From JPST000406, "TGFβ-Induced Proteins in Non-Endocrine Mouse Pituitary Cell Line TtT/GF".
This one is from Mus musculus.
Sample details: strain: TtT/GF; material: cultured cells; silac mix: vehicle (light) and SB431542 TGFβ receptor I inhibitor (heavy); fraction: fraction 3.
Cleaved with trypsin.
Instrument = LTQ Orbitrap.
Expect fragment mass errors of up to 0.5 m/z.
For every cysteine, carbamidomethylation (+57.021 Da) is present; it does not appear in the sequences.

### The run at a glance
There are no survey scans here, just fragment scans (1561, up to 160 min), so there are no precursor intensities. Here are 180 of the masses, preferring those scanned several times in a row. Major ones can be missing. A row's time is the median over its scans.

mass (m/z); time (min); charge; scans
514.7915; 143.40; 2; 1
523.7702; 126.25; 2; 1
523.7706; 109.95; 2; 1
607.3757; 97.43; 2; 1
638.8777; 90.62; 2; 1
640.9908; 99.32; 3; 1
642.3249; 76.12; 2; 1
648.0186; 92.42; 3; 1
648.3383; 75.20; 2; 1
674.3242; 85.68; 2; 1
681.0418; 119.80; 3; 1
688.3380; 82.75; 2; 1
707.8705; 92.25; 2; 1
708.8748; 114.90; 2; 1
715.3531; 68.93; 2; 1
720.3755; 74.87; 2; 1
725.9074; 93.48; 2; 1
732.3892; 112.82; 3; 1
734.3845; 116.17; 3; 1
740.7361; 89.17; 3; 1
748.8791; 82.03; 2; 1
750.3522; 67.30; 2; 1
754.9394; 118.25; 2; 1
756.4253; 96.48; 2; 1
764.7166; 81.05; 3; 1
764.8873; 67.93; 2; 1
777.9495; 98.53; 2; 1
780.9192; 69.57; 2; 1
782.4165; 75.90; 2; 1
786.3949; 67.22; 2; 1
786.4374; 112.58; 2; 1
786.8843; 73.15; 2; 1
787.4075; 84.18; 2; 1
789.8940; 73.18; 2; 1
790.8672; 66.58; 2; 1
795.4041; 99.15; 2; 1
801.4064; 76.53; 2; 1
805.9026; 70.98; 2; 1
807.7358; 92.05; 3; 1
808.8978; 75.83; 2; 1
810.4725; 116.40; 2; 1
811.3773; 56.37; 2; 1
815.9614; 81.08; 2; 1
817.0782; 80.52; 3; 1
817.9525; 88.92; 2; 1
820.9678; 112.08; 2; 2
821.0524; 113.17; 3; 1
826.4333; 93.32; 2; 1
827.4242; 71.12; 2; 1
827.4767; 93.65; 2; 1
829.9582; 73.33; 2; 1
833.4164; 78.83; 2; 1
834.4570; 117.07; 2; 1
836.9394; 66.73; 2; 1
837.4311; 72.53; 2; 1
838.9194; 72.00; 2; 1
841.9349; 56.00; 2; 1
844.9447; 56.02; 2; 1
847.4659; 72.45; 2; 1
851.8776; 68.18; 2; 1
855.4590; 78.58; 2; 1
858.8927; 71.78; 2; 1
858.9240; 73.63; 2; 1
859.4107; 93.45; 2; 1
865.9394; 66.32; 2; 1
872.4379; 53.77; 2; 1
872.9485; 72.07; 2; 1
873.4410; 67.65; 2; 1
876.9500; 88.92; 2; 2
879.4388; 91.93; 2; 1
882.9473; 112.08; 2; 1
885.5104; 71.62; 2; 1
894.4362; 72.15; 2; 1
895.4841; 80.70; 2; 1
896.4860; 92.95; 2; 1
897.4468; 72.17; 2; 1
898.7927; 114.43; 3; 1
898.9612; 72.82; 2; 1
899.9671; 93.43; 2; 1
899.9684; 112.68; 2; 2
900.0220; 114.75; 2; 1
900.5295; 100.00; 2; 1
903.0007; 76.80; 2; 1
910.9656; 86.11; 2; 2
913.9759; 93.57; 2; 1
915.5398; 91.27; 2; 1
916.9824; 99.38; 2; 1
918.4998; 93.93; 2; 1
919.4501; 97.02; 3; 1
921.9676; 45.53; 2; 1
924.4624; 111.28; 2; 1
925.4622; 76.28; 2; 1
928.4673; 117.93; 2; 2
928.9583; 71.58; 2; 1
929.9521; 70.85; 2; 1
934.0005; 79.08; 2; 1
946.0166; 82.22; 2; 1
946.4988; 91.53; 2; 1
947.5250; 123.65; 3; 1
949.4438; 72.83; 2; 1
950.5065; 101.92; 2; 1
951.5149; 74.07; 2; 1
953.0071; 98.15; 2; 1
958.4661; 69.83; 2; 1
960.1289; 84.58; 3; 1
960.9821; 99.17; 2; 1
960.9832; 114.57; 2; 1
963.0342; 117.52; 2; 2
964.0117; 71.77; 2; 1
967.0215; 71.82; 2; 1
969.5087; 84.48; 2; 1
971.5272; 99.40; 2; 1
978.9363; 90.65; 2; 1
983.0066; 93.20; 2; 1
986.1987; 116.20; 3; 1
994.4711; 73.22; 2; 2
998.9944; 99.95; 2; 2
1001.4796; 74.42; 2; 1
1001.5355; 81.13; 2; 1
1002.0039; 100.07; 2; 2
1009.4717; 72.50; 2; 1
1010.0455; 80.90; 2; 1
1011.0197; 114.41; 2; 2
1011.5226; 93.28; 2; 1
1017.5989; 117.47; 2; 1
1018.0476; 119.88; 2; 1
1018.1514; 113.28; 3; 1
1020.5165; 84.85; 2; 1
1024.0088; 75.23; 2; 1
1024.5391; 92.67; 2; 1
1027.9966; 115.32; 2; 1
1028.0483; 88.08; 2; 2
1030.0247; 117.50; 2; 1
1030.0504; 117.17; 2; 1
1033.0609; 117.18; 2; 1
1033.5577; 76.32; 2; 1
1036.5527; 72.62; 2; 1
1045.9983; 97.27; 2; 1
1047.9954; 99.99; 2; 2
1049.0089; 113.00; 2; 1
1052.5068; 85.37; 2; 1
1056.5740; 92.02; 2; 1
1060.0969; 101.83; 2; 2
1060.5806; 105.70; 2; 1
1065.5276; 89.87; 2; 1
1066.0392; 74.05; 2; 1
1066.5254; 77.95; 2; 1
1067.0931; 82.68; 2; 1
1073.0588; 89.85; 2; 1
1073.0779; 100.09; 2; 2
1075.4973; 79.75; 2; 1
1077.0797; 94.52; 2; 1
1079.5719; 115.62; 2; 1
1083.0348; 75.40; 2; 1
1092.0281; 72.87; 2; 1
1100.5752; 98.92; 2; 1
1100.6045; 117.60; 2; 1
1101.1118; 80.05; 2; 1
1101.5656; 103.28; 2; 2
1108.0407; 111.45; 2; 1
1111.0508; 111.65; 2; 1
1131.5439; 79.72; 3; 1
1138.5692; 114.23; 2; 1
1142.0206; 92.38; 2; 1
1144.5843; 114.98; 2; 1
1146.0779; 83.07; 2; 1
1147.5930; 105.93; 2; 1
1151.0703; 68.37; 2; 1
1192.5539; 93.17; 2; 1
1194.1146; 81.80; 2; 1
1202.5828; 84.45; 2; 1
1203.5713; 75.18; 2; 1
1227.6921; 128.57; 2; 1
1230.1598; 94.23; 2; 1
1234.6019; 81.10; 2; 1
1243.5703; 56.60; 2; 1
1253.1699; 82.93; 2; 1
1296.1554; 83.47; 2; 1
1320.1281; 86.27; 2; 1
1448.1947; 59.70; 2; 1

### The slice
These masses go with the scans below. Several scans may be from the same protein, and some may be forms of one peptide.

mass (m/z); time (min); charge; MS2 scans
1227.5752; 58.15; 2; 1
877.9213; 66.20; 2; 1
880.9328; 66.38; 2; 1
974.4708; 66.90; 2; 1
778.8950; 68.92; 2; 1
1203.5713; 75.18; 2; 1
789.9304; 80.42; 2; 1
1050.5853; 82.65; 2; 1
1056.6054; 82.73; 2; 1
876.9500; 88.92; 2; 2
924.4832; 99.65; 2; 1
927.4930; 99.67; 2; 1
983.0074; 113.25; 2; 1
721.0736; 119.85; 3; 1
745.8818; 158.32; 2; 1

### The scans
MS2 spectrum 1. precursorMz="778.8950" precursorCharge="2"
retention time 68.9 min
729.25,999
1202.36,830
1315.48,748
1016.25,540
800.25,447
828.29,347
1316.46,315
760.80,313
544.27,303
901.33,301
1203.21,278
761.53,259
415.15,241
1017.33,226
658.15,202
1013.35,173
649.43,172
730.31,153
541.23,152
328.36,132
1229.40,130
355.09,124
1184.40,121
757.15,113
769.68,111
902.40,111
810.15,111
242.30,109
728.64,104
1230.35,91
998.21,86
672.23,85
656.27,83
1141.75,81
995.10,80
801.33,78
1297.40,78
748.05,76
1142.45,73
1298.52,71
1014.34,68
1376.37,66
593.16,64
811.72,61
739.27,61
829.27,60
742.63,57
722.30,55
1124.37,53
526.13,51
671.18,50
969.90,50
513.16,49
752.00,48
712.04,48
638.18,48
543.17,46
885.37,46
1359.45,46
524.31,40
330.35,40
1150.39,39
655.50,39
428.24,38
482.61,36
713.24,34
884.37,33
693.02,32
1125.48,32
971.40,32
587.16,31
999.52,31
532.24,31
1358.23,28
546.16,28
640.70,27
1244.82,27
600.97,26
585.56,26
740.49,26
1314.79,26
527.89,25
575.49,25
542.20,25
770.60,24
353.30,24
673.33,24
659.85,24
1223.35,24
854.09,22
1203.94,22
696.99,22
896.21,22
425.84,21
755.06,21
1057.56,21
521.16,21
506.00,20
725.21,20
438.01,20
Peak annotations: y3 +SFR(+6) (415.15) | y4 +E (544.27) | y5 +Q (672.23) | y6 +G (729.25) | y7 +A (800.25) | y8 +T (901.33) | y9 +D (1016.25) | y10 +W (1202.36) | y11 +I (1315.48) | y11++ (658.15) | b3 +LQI (355.09) | b4 +W (541.23) | b5 +D (656.27) | b6 +T (757.15) | b7 +A (828.29) | b8 +G (885.37) | b9 +Q (1013.35) | b10 +E (1142.45) | b11 +S (1229.40) | y4-H2O (526.13) | y8-NH3 (884.37) | y10-H2O (1184.40) | y11-H2O (1297.40) | y11-H2O++ (649.43) | b5-H2O (638.18) | b6-H2O (739.27) | b10-H2O (1124.37) | b12-NH3 (1359.45) | a4 (513.16) | prec-H2O++ (769.68) | b4 iso1 (542.20) | y5 iso1 (673.33) | y6 iso1 (730.31) | y7 iso1 (801.33) | b7 iso1 (829.27) | y8 iso1 (902.40) | b9 iso1 (1014.34) | y9 iso1 (1017.33) | y10 iso1 (1203.21) | b11 iso1 (1230.35) | y11 iso1 (1316.46)
Proposed peptide: LQIWDTAGQESFR(+6)
How sure: almost certain, 99%
Could also be: none found

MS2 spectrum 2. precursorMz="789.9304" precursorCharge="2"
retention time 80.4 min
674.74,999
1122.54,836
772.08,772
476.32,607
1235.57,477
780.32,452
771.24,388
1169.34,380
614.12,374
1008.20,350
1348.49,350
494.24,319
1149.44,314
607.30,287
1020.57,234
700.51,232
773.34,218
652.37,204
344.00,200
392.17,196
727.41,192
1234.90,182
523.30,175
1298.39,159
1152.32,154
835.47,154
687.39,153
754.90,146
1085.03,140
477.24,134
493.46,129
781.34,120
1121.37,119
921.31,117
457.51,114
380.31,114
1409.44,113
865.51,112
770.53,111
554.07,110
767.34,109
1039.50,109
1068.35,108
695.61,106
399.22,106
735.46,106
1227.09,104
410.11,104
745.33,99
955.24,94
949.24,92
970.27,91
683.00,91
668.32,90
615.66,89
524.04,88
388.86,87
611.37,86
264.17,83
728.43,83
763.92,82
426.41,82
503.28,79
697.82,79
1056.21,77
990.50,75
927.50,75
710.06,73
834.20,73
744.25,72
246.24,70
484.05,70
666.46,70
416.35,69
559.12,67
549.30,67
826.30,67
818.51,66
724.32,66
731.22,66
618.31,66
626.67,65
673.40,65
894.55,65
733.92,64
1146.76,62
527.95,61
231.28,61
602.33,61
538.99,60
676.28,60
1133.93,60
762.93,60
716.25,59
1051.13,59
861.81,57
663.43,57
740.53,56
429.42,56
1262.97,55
Peak annotations: y3 +EQK(+6) (410.11) | y4 +L (523.30) | y5 +E (652.37) | y8 +NLE (1008.20) | y9 +N (1122.54) | y10 +L (1235.57) | y10++ (618.31) | y11 +I (1348.49) | y11++ (674.74) | y12++ +V (724.32) | b3 +MVI (344.00) | b8 (927.50) | b9 +E (1056.21) | b10 +L (1169.34) | b11 +E (1298.39) | b5-NH3 (554.07) | b10-NH3 (1152.32) | b12-NH3 (1409.44)
Proposed peptide: MVILNNLEELEQK(+6)
How sure: almost certain, 99%
Could also be: none found

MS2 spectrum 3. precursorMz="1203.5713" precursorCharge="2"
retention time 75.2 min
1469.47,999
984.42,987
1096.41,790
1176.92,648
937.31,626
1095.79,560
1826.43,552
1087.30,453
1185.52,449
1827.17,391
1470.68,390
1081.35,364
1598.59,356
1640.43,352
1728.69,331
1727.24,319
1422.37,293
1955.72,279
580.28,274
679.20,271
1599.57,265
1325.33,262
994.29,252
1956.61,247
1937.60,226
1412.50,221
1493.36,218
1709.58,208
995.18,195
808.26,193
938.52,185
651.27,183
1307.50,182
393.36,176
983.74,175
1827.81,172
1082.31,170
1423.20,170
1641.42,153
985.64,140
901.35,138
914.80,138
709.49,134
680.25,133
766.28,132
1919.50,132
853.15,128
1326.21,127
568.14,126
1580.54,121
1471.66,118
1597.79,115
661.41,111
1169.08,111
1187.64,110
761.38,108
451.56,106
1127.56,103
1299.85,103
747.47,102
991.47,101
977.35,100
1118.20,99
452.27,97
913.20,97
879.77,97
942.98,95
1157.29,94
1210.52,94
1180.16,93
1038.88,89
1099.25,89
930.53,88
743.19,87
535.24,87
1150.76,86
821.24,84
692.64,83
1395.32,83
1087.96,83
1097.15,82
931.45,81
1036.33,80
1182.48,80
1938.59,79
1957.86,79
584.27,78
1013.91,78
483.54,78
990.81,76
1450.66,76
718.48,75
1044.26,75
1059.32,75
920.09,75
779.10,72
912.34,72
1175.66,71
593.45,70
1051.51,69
Peak annotations: y7 (766.28) | y8 +F (913.20) | y9 +A (984.42) | y10 +D (1099.25) | y12 +EP (1325.33) | y13 +S (1412.50) | y14 +G (1469.47) | y15 +E (1598.59) | y20++ (1096.41) | b4 (452.27) | b6 +QV (679.20) | b7 +E (808.26) | b8 +E (937.31) | b9 +G (994.29) | b10 +S (1081.35) | b11 +E (1210.52) | b12 +P (1307.50) | b13 +D (1422.37) | b14 +A (1493.36) | b15 +F (1640.43) | b17 +WE (1955.72) | b18++ +A (1013.91) | b21++ +LGG (1127.56) | y15-H2O (1580.54) | y16-H2O (1709.58) | b8-NH3 (920.09) | b9-NH3 (977.35) | a6 (651.27) | a11 (1182.48) | y6 or b5 (580.28) | y17 or b16 (1826.43) | b17-H2O or y18-NH3 (1937.60) | b6 iso1 (680.25) | b9 iso1 (995.18) | b10 iso1 (1082.31) | y12 iso1 (1326.21) | b13 iso1 (1423.20) | y15 iso1 (1599.57) | b15 iso1 (1641.42) | b17 iso1 (1956.61)
Proposed peptide: SQHVQVEEGSEPDAFWEALGGK(+6)
How sure: almost certain, 98%
Could also be: none found

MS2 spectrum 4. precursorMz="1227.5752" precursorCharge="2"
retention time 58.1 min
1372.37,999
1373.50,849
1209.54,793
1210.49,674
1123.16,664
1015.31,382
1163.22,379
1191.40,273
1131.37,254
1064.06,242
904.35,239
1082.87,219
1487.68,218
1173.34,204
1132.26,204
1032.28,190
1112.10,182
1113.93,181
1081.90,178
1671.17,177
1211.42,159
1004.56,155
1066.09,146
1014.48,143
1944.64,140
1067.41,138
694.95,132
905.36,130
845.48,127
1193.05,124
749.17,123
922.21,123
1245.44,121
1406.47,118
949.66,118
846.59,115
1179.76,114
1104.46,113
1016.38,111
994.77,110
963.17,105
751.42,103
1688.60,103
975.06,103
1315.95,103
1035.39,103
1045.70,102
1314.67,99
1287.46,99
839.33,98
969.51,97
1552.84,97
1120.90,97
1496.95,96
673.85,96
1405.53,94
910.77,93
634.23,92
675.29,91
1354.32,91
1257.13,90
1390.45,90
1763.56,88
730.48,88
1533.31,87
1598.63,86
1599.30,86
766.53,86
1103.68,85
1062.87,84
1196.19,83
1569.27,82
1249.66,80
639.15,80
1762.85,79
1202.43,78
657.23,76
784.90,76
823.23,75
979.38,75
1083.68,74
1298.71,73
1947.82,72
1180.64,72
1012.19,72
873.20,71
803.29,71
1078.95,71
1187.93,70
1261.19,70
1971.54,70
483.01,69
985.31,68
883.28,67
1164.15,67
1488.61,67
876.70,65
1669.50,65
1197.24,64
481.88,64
Peak annotations: y5 (639.15) | y7 +HQ (904.35) | y8 +Q (1032.28) | y9 +V (1131.37) | y12 +GAL (1372.37) | y13 +D (1487.68) | y15 +FQ (1762.85) | b7 (839.33) | b19++ (1123.16) | y8-H2O (1014.48) | y8-NH3 (1015.31) | y11-NH3 (1298.71) | y14-NH3 (1598.63) | b13-NH3 (1405.53) | b15-H2O (1669.50) | y7 iso1 (905.36) | y8-NH3 iso1 (1016.38) | y9 iso1 (1132.26) | y12 iso1 (1373.50) | y13 iso1 (1488.61)
Proposed peptide: TETVCTFQDGALVQHQQWDGK(+6)
How sure: almost certain, 99%
Could also be: none found

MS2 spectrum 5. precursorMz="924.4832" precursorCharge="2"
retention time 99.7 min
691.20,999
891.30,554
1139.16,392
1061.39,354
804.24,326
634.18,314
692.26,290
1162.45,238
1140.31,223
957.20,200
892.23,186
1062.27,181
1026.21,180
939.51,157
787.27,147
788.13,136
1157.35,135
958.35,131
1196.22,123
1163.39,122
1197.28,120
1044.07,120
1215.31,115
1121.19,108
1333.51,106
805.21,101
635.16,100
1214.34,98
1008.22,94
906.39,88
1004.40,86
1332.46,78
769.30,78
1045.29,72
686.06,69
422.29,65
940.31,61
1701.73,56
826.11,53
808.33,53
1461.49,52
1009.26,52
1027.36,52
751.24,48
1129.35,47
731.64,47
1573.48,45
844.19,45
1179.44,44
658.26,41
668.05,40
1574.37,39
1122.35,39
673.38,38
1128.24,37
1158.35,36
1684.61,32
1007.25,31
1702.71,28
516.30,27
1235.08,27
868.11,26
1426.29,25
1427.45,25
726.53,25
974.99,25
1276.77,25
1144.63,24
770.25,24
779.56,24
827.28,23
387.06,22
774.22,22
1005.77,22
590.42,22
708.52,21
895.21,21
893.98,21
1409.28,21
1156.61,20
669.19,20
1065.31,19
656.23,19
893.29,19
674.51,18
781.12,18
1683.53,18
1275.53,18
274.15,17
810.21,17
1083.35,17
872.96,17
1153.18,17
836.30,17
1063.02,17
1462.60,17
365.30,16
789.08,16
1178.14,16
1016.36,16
Peak annotations: y5 (634.18) | y6 +G (691.20) | y7 +I (804.24) | y8 +S (891.30) | y9 +L (1004.40) | y10 +G (1061.39) | y11 +T (1162.45) | b3 +SWI (387.06) | b6 +EGL (686.06) | b7 +T (787.27) | b8 +G (844.19) | b11 +LSI (1157.35) | b12 +G (1214.34) | b16 (1701.73) | b7-H2O (769.30) | b16-NH3 (1684.61) | a6 (658.26) | y5 iso1 (635.16) | y6 iso1 (692.26) | y7 iso1 (805.21) | y8 iso1 (892.23) | y10 iso1 (1062.27) | b11 iso1 (1158.35) | y11 iso1 (1163.39) | b16 iso1 (1702.71)
Proposed peptide: SWIEGLTGLSIGPDFQK
How sure: almost certain, 99%
Could also be: none found

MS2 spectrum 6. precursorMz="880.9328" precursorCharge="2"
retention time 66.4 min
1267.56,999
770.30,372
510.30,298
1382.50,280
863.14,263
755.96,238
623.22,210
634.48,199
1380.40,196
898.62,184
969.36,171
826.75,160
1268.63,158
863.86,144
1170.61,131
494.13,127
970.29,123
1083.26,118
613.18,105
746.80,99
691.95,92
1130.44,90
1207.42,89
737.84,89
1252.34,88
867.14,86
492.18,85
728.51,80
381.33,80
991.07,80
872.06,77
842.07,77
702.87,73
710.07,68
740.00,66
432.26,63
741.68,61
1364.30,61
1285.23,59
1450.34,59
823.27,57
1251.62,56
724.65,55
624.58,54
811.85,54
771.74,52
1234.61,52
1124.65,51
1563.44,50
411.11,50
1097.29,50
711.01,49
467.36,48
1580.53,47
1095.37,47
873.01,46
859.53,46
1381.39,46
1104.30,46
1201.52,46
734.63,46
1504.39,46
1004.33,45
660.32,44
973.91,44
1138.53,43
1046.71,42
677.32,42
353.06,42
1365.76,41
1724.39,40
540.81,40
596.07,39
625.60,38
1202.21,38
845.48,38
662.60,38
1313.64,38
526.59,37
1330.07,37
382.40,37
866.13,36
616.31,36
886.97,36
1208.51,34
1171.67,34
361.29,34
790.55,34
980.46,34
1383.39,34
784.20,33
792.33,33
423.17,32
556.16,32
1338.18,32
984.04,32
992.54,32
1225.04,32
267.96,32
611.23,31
Peak annotations: y3 +SIR(+6) (381.33) | y4 +E (510.30) | y5 +L (623.22) | y6 +F (770.30) | y7 +Q (898.62) | y8 +A (969.36) | y9 +N (1083.26) | y10 +S (1170.61) | y11 +P (1267.56) | y11++ (634.48) | y12 +D (1382.50) | y12++ (691.95) | y13++ +Q (755.96) | b4 (494.13) | b7 +PSN (792.33) | b8 +A (863.14) | b9 +Q (991.07) | b10 +F (1138.53) | b12 +LE (1380.40) | b14 +SI (1580.53) | y4-H2O (492.18) | y13-H2O++ (746.80) | y8 iso1 (970.29) | y10 iso1 (1171.67) | y11 iso1 (1268.63) | b12 iso1 (1381.39) | y12 iso1 (1383.39)
Proposed peptide: SYQDPSNAQFLESIR(+6)
How sure: almost certain, 99%
Could also be: none found

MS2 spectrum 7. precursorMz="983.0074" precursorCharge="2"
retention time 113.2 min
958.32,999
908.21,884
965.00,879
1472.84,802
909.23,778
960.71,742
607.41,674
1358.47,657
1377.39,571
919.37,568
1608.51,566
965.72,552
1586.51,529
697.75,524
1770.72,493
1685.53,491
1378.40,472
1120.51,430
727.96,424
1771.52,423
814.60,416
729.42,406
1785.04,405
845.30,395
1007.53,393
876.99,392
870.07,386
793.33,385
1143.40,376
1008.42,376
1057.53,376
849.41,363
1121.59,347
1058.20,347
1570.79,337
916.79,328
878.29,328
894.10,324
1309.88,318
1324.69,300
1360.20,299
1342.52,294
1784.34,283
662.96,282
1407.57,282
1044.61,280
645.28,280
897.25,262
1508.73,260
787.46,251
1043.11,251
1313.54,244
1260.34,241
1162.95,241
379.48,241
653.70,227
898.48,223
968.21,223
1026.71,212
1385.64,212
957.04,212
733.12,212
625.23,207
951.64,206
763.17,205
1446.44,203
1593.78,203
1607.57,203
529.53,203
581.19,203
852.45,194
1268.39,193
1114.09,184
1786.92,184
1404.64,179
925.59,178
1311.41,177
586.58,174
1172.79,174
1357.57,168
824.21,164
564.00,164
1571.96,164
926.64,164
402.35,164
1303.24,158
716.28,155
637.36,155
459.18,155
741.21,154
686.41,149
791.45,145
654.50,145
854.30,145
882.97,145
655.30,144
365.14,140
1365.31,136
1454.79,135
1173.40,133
Peak annotations: y5 (607.41) | y7 +SV (793.33) | y8 +D (908.21) | y9 +V (1007.53) | y10 +L (1120.51) | y11++ +E (625.23) | y13 +GA (1377.39) | y15 +TE (1607.57) | y16 +Y (1770.72) | b4 (459.18) | b6 +EG (645.28) | b7 +A (716.28) | b8 +E (845.30) | b9 +L (958.32) | b10 +V (1057.53) | b13 +DSV (1358.47) | b15 +LD (1586.51) | b16 +V (1685.53) | y10 iso1 (1121.59) | y13 iso1 (1378.40)
Proposed peptide: GHYTEGAELVDSVLDVVR(+6)
How sure: almost certain, 99%
Could also be: none found

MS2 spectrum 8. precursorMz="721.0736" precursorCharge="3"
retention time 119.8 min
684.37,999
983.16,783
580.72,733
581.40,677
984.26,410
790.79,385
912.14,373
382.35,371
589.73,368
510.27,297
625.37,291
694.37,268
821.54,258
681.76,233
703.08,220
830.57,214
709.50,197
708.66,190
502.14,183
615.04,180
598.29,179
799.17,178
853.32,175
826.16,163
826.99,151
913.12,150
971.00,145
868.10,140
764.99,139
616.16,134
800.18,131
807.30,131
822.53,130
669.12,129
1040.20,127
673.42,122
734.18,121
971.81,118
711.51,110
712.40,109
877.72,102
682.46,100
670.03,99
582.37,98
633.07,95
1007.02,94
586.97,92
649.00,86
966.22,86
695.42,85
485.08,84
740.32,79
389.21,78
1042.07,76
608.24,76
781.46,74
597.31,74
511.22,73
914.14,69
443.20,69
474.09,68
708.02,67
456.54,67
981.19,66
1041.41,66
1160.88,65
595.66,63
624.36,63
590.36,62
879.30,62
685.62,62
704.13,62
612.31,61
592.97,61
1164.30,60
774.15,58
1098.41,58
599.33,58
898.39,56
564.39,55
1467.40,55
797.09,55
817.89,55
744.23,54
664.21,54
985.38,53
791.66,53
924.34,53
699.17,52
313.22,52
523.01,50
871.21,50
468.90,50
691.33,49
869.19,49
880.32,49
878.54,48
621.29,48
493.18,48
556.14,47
Peak annotations: y3 +TQK(+6) (382.35) | y4 +Q (510.27) | y5 +A (581.40) | y6 +L (694.37) | y7 +L (807.30) | y11++ (589.73) | y12++ +A (625.37) | y13++ +I (681.76) | y15++ +LA (774.15) | y16++ +I (830.57) | b4 (389.21) | b5 +I (502.14) | b6 +I (615.04) | b8 +LA (799.17) | b15++ (734.18) | b16++ +L (790.79) | y4-NH3 (493.18) | y11-H2O++ (580.72) | y15-H2O++ (764.99) | y16-H2O++ (821.54) | y19-H2O++ (971.00) | b6-H2O (597.31) | y4 iso1 (511.22) | y5 iso1 (582.37) | y6 iso1 (695.42)
Proposed peptide: MADAIILAIAGGQELLAQTQK(+6)
How sure: almost certain, 99%
Could also be: none found

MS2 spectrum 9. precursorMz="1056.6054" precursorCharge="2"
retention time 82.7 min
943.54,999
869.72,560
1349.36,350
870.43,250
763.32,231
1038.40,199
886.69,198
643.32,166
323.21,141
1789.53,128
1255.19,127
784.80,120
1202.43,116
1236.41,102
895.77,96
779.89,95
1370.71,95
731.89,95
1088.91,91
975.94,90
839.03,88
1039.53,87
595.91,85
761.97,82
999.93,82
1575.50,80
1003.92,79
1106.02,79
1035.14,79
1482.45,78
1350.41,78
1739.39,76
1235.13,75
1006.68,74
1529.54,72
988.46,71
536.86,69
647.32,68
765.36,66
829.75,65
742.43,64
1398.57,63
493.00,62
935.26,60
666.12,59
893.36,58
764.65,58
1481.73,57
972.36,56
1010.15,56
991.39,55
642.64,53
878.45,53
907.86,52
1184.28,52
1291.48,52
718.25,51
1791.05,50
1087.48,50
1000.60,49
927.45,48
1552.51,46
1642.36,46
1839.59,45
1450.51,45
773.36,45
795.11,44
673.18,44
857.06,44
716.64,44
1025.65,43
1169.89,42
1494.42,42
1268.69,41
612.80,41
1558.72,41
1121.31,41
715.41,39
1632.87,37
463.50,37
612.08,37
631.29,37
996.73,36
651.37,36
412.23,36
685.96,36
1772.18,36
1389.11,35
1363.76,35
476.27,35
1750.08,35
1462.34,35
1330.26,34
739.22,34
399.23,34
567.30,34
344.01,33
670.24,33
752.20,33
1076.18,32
Peak annotations: y3 +IGK(+6) (323.21) | y7 (763.32) | y8 +D (878.45) | y12 (1370.71) | y16++ (869.72) | y17++ +F (943.54) | y18++ +I (999.93) | b7 (742.43) | b9 +DK(+6) (991.39) | b12 +DQD (1349.36) | b13++ +L (731.89) | b14 +I (1575.50) | b16 +TI (1789.53) | y9-H2O (988.46) | y13-H2O (1481.73) | b14-NH3 (1558.72) | b15++ or b8-H2O (839.03) | b12 iso1 (1350.41)
Proposed peptide: IIFPAAEDK(+6)DQDLITIIGK(+6)
How sure: almost certain, 99%
Could also be: none found

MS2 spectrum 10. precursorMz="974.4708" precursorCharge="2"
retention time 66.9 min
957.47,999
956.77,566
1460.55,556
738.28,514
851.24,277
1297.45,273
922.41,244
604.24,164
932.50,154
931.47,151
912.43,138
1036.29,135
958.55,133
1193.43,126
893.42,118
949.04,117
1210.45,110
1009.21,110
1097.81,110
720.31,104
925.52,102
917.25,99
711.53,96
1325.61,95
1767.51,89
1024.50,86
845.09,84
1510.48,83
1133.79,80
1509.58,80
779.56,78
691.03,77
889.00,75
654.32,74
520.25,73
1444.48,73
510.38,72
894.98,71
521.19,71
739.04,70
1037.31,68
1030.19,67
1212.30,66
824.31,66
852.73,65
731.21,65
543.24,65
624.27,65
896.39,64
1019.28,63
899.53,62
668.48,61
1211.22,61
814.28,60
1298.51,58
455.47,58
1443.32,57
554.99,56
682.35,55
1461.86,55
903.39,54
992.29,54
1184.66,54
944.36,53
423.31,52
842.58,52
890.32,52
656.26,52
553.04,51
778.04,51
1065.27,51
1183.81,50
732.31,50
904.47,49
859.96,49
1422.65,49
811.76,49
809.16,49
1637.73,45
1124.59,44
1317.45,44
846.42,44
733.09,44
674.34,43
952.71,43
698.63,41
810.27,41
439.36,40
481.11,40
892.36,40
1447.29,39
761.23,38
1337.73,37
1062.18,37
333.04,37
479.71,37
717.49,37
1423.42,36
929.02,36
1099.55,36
Peak annotations: y3 +EIR(+6) (423.31) | y5 +NS (624.27) | y6 +N (738.28) | y7 +I (851.24) | y8 +A (922.41) | y9 +N (1036.29) | y11 +NF (1297.45) | y12 +Y (1460.55) | y14++ +EV (845.09) | b7 (912.43) | b10 +NAI (1210.45) | b15 (1767.51) | y6-H2O (720.31) | b8-NH3 (1009.21) | b10-NH3 (1193.43) | y9 iso1 (1037.31) | y11 iso1 (1298.51)
Proposed peptide: MQEVYNFNAINNSEIR(+6)
How sure: almost certain, 99%
Could also be: none found

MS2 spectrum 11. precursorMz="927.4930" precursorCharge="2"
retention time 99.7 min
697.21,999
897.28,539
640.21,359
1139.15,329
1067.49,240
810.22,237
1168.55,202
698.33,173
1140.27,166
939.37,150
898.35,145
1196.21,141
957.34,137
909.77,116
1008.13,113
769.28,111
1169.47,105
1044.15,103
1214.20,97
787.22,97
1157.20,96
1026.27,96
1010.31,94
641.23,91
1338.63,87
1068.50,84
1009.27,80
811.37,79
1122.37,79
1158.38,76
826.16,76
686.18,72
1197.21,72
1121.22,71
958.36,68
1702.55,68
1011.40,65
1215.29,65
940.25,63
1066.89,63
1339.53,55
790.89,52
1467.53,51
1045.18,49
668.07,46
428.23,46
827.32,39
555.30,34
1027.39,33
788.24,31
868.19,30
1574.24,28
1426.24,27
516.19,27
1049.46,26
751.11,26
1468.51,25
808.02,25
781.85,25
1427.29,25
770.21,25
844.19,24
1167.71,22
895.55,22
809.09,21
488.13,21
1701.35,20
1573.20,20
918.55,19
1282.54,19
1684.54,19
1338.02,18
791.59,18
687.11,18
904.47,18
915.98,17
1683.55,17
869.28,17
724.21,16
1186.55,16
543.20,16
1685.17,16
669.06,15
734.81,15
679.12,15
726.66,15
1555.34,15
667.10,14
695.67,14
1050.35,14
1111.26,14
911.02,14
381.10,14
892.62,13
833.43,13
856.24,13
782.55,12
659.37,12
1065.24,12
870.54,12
Relative to scan 5, the neutral mass is about 6.02 Da heavier. Recurring here: that scan's b6, b7, b8 and b11. Moved by the same mass: scan 5's y5 to 640.21, y6 to 697.21, y7 to 810.22, y8 to 897.28, y9 to 1010.31.
Peak annotations: y3 +FQK(+6) (428.23) | y5 +PD (640.21) | y6 +G (697.21) | y7 +I (810.22) | y8 +S (897.28) | y9 +L (1010.31) | y10 +G (1067.49) | y11 +T (1168.55) | y13 +GL (1338.63) | y14 +E (1467.53) | y15++ +I (790.89) | b4 (516.19) | b6 +GL (686.18) | b7 +T (787.22) | b8 +G (844.19) | b9 +L (957.34) | b10 +S (1044.15) | b11 +I (1157.20) | y10-H2O (1049.46) | b6-H2O (668.07) | b7-H2O (769.28) | b8-H2O (826.16) | b9-H2O (939.37) | b10-H2O (1026.27) | a4 (488.13) | y5 iso1 (641.23) | b6-H2O iso1 (669.06) | b6 iso1 (687.11) | y6 iso1 (698.33) | b7-H2O iso1 (770.21) | b7 iso1 (788.24) | y7 iso1 (811.37) | b8-H2O iso1 (827.32) | y8 iso1 (898.35) | b9-H2O iso1 (940.25) | b9 iso1 (958.36) | y9 iso1 (1011.40) | b10-H2O iso1 (1027.39) | b10 iso1 (1045.18) | y10 iso1 (1068.50) | b11 iso1 (1158.38) | y11 iso1 (1169.47) | y13 iso1 (1339.53) | y14 iso1 (1468.51)
Proposed peptide: SWIEGLTGLSIGPDFQK(+6)
How sure: almost certain, 99%
Could also be: none found

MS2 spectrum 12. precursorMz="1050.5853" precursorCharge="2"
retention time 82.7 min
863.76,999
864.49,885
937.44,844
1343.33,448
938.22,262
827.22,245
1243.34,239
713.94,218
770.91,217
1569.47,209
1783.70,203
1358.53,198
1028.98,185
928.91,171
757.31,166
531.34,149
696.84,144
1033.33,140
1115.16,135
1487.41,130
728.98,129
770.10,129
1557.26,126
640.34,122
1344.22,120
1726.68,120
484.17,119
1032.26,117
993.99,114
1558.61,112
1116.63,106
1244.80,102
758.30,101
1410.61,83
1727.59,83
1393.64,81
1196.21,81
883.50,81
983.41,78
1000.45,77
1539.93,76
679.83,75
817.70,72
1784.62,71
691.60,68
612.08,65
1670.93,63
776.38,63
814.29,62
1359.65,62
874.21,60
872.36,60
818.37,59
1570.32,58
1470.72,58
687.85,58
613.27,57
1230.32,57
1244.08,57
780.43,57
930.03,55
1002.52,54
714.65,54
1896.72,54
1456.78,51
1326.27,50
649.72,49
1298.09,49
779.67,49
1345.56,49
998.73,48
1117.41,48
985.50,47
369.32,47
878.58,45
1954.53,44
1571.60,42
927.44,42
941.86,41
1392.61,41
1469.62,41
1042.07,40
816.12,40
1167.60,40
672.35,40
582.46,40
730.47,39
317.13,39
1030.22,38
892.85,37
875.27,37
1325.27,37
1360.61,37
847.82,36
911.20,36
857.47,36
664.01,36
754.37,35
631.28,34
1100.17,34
Compared with scan 9, this peptide measures about 12.04 Da lighter. Moved by the same mass, divided by the ion's charge: that scan's y12 to 1358.53, y16++ to 863.76, y17++ to 937.44, y18++ to 993.99.
Peak annotations: y3 +IGK (317.13) | y5 +TI (531.34) | y7 +LI (757.31) | y8 +D (872.36) | y9 +Q (1000.45) | y10 +D (1115.16) | y11 +K (1243.34) | y12 +D (1358.53) | y12++ (679.83) | y13 +E (1487.41) | y14 +A (1558.61) | y14++ (779.67) | y16 +PA (1726.68) | y16++ (863.76) | y17++ +F (937.44) | y18++ +I (993.99) | b10 (1100.17) | b12 +QD (1343.33) | b14 +LI (1569.47) | b16 +TI (1783.70) | b17 +I (1896.72) | y9-NH3 (983.41) | y13-H2O (1469.62) | y14-H2O++ (770.91) | b12-H2O (1325.27) | b12-NH3 (1326.27) | a7 (713.94) | y7 iso1 (758.30) | b12 iso1 (1344.22) | y12 iso1 (1359.65) | b14 iso1 (1570.32) | y16 iso1 (1727.59) | b16 iso1 (1784.62)
Proposed peptide: IIFPAAEDKDQDLITIIGK
How sure: almost certain, 99%
Could also be: none found

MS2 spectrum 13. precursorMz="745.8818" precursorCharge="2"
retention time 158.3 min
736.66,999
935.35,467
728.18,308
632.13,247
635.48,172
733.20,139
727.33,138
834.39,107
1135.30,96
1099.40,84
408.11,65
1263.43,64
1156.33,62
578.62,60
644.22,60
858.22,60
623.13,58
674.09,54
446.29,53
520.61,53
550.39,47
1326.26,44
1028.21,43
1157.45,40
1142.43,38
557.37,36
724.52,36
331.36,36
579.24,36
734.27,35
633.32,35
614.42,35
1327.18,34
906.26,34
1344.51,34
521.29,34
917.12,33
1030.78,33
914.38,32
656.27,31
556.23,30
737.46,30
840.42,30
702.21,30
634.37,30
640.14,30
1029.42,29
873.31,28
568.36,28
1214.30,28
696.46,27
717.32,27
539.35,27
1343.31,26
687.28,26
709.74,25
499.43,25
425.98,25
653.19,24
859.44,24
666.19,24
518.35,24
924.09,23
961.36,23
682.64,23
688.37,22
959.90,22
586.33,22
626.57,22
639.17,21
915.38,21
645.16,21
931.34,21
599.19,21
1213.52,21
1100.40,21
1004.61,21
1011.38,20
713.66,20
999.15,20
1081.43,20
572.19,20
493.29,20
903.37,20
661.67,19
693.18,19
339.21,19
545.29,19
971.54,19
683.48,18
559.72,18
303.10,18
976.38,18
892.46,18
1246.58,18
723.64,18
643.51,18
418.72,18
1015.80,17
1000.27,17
Peak annotations: y4 (446.29) | y5 +V (545.29) | y7 +CE (834.39) | y8 +T (935.35) | y10 +SL (1135.30) | y11 +Q (1263.43) | y11++ (632.13) | b5 (556.23) | y6-H2O (656.27) | b4-NH3 (425.98) | b6-H2O (639.17) | b6-NH3 (640.14) | b10-H2O (1142.43) | b11-H2O (1213.52) | prec-H2O++ (736.66)
Proposed peptide: QVQSLTCEVDALK
How sure: highly likely, 90%
Could also be: none found

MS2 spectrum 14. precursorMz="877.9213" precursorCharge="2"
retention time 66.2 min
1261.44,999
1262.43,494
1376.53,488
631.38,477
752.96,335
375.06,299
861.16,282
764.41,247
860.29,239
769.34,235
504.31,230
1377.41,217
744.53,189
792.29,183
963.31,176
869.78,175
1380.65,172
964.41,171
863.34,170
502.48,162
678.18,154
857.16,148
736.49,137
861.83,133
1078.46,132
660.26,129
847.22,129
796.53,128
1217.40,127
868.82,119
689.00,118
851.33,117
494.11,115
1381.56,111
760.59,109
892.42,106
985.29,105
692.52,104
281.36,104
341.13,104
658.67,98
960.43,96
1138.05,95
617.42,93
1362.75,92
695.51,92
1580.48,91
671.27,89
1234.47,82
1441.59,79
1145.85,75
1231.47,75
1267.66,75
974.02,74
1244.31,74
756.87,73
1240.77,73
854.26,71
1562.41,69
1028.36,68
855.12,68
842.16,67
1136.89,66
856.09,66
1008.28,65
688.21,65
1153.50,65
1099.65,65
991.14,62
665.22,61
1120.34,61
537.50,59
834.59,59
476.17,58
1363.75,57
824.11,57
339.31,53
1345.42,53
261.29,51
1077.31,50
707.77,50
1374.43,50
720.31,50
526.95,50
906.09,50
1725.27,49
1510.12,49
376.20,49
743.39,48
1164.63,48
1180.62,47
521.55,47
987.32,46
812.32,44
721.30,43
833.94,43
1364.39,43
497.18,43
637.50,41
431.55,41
Relative to scan 6, this peptide measures about 6.02 Da lighter. The peaks in common include that scan's b4, b7, b8, b12 and b14. Shifted by that mass: scan 6's y3 to 375.06, y4 to 504.31, y5 to 617.42, y6 to 764.41, y7 to 892.42.
Peak annotations: y3 +SIR (375.06) | y4 +E (504.31) | y5 +L (617.42) | y6 +F (764.41) | y7 +Q (892.42) | y10 +SNA (1164.63) | y11 +P (1261.44) | y11++ (631.38) | y12 +D (1376.53) | y12++ (689.00) | y13++ +Q (752.96) | y14++ +Y (834.59) | b4 (494.11) | b6 +PS (678.18) | b7 +N (792.29) | b8 +A (863.34) | b12 (1380.65) | b14 +SI (1580.48) | b4-H2O (476.17) | b6-H2O (660.26) | b10-H2O (1120.34) | b11-NH3 (1234.47) | y8 or a9 (963.31) | prec-H2O++ (868.82) | y3 iso1 (376.20) | y11 iso1 (1262.43) | y12 iso1 (1377.41) | b12 iso1 (1381.56)
Proposed peptide: SYQDPSNAQFLESIR
How sure: almost certain, 99%
Could also be: none found

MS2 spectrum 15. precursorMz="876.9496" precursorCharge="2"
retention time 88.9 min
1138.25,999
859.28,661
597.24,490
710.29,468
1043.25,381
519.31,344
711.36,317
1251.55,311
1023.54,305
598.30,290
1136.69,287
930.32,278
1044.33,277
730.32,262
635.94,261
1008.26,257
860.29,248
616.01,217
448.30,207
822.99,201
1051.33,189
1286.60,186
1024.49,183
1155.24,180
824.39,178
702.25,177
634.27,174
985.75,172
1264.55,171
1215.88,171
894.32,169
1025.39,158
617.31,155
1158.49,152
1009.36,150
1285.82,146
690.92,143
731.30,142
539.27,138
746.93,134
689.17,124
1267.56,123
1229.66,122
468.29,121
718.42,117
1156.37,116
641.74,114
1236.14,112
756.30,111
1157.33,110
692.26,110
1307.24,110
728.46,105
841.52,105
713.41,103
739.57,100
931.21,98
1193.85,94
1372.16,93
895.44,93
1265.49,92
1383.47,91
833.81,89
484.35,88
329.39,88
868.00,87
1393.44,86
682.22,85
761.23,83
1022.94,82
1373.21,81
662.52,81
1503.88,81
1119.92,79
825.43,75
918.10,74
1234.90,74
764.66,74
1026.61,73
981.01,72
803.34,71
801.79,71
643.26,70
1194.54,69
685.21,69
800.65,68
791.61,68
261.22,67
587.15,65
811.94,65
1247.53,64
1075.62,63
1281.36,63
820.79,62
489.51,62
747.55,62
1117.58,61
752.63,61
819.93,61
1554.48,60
Peak annotations: y4 (468.29) | y5 +E (597.24) | y6 +L (710.29) | y8 +AL (894.32) | y9 +E (1023.54) | y10 +I (1136.69) | y11 +Q (1264.55) | y14++ +CQE (841.52) | b5 (617.31) | b6 +I (730.32) | b7 +E (859.28) | b8 +A (930.32) | b9 +L (1043.25) | y11-NH3 (1247.53) | b11-H2O (1267.56) | a6 (702.25) | prec-H2O++ (868.00) | b6 iso1 (731.30) | b7 iso1 (860.29) | y8 iso1 (895.44) | b8 iso1 (931.21) | y9 iso1 (1024.49) | b9 iso1 (1044.33) | y11 iso1 (1265.49)
Proposed peptide: ACQEQIEALLESSLR(+6)
How sure: almost certain, 99%
Could also be: none found

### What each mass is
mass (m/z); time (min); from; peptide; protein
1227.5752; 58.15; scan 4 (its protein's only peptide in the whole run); TETVCTFQDGALVQHQQWDGK(+6); Fabp5 (rests on one peptide)
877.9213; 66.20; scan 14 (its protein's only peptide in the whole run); SYQDPSNAQFLESIR; Nsfl1c (rests on one peptide)
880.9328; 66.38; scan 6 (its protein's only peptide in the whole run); SYQDPSNAQFLESIR(+6); Nsfl1c (rests on one peptide)
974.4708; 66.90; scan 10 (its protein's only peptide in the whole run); MQEVYNFNAINNSEIR(+6); Lta4h (rests on one peptide)
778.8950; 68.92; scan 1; LQIWDTAGQESFR(+6); Rab2a (or a close relative)
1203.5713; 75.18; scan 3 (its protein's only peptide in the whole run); SQHVQVEEGSEPDAFWEALGGK(+6); Gsn (rests on one peptide)
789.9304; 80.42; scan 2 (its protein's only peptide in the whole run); MVILNNLEELEQK(+6); Phldb2 (rests on one peptide)
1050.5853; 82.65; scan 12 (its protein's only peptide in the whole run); IIFPAAEDKDQDLITIIGK; Hdlbp (rests on one peptide)
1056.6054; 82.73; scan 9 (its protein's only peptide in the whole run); IIFPAAEDK(+6)DQDLITIIGK(+6); Hdlbp (rests on one peptide)
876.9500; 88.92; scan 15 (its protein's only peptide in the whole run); ACQEQIEALLESSLR(+6); Ccnd1 (rests on one peptide)
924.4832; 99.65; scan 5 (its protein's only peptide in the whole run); SWIEGLTGLSIGPDFQK; Cnn2 (rests on one peptide)
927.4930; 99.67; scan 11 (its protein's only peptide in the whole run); SWIEGLTGLSIGPDFQK(+6); Cnn2 (rests on one peptide)
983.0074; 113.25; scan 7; GHYTEGAELVDSVLDVVR(+6); Tubb5 (or a close relative)
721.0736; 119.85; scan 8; MADAIILAIAGGQELLAQTQK(+6); Sec31a
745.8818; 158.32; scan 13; QVQSLTCEVDALK; Vim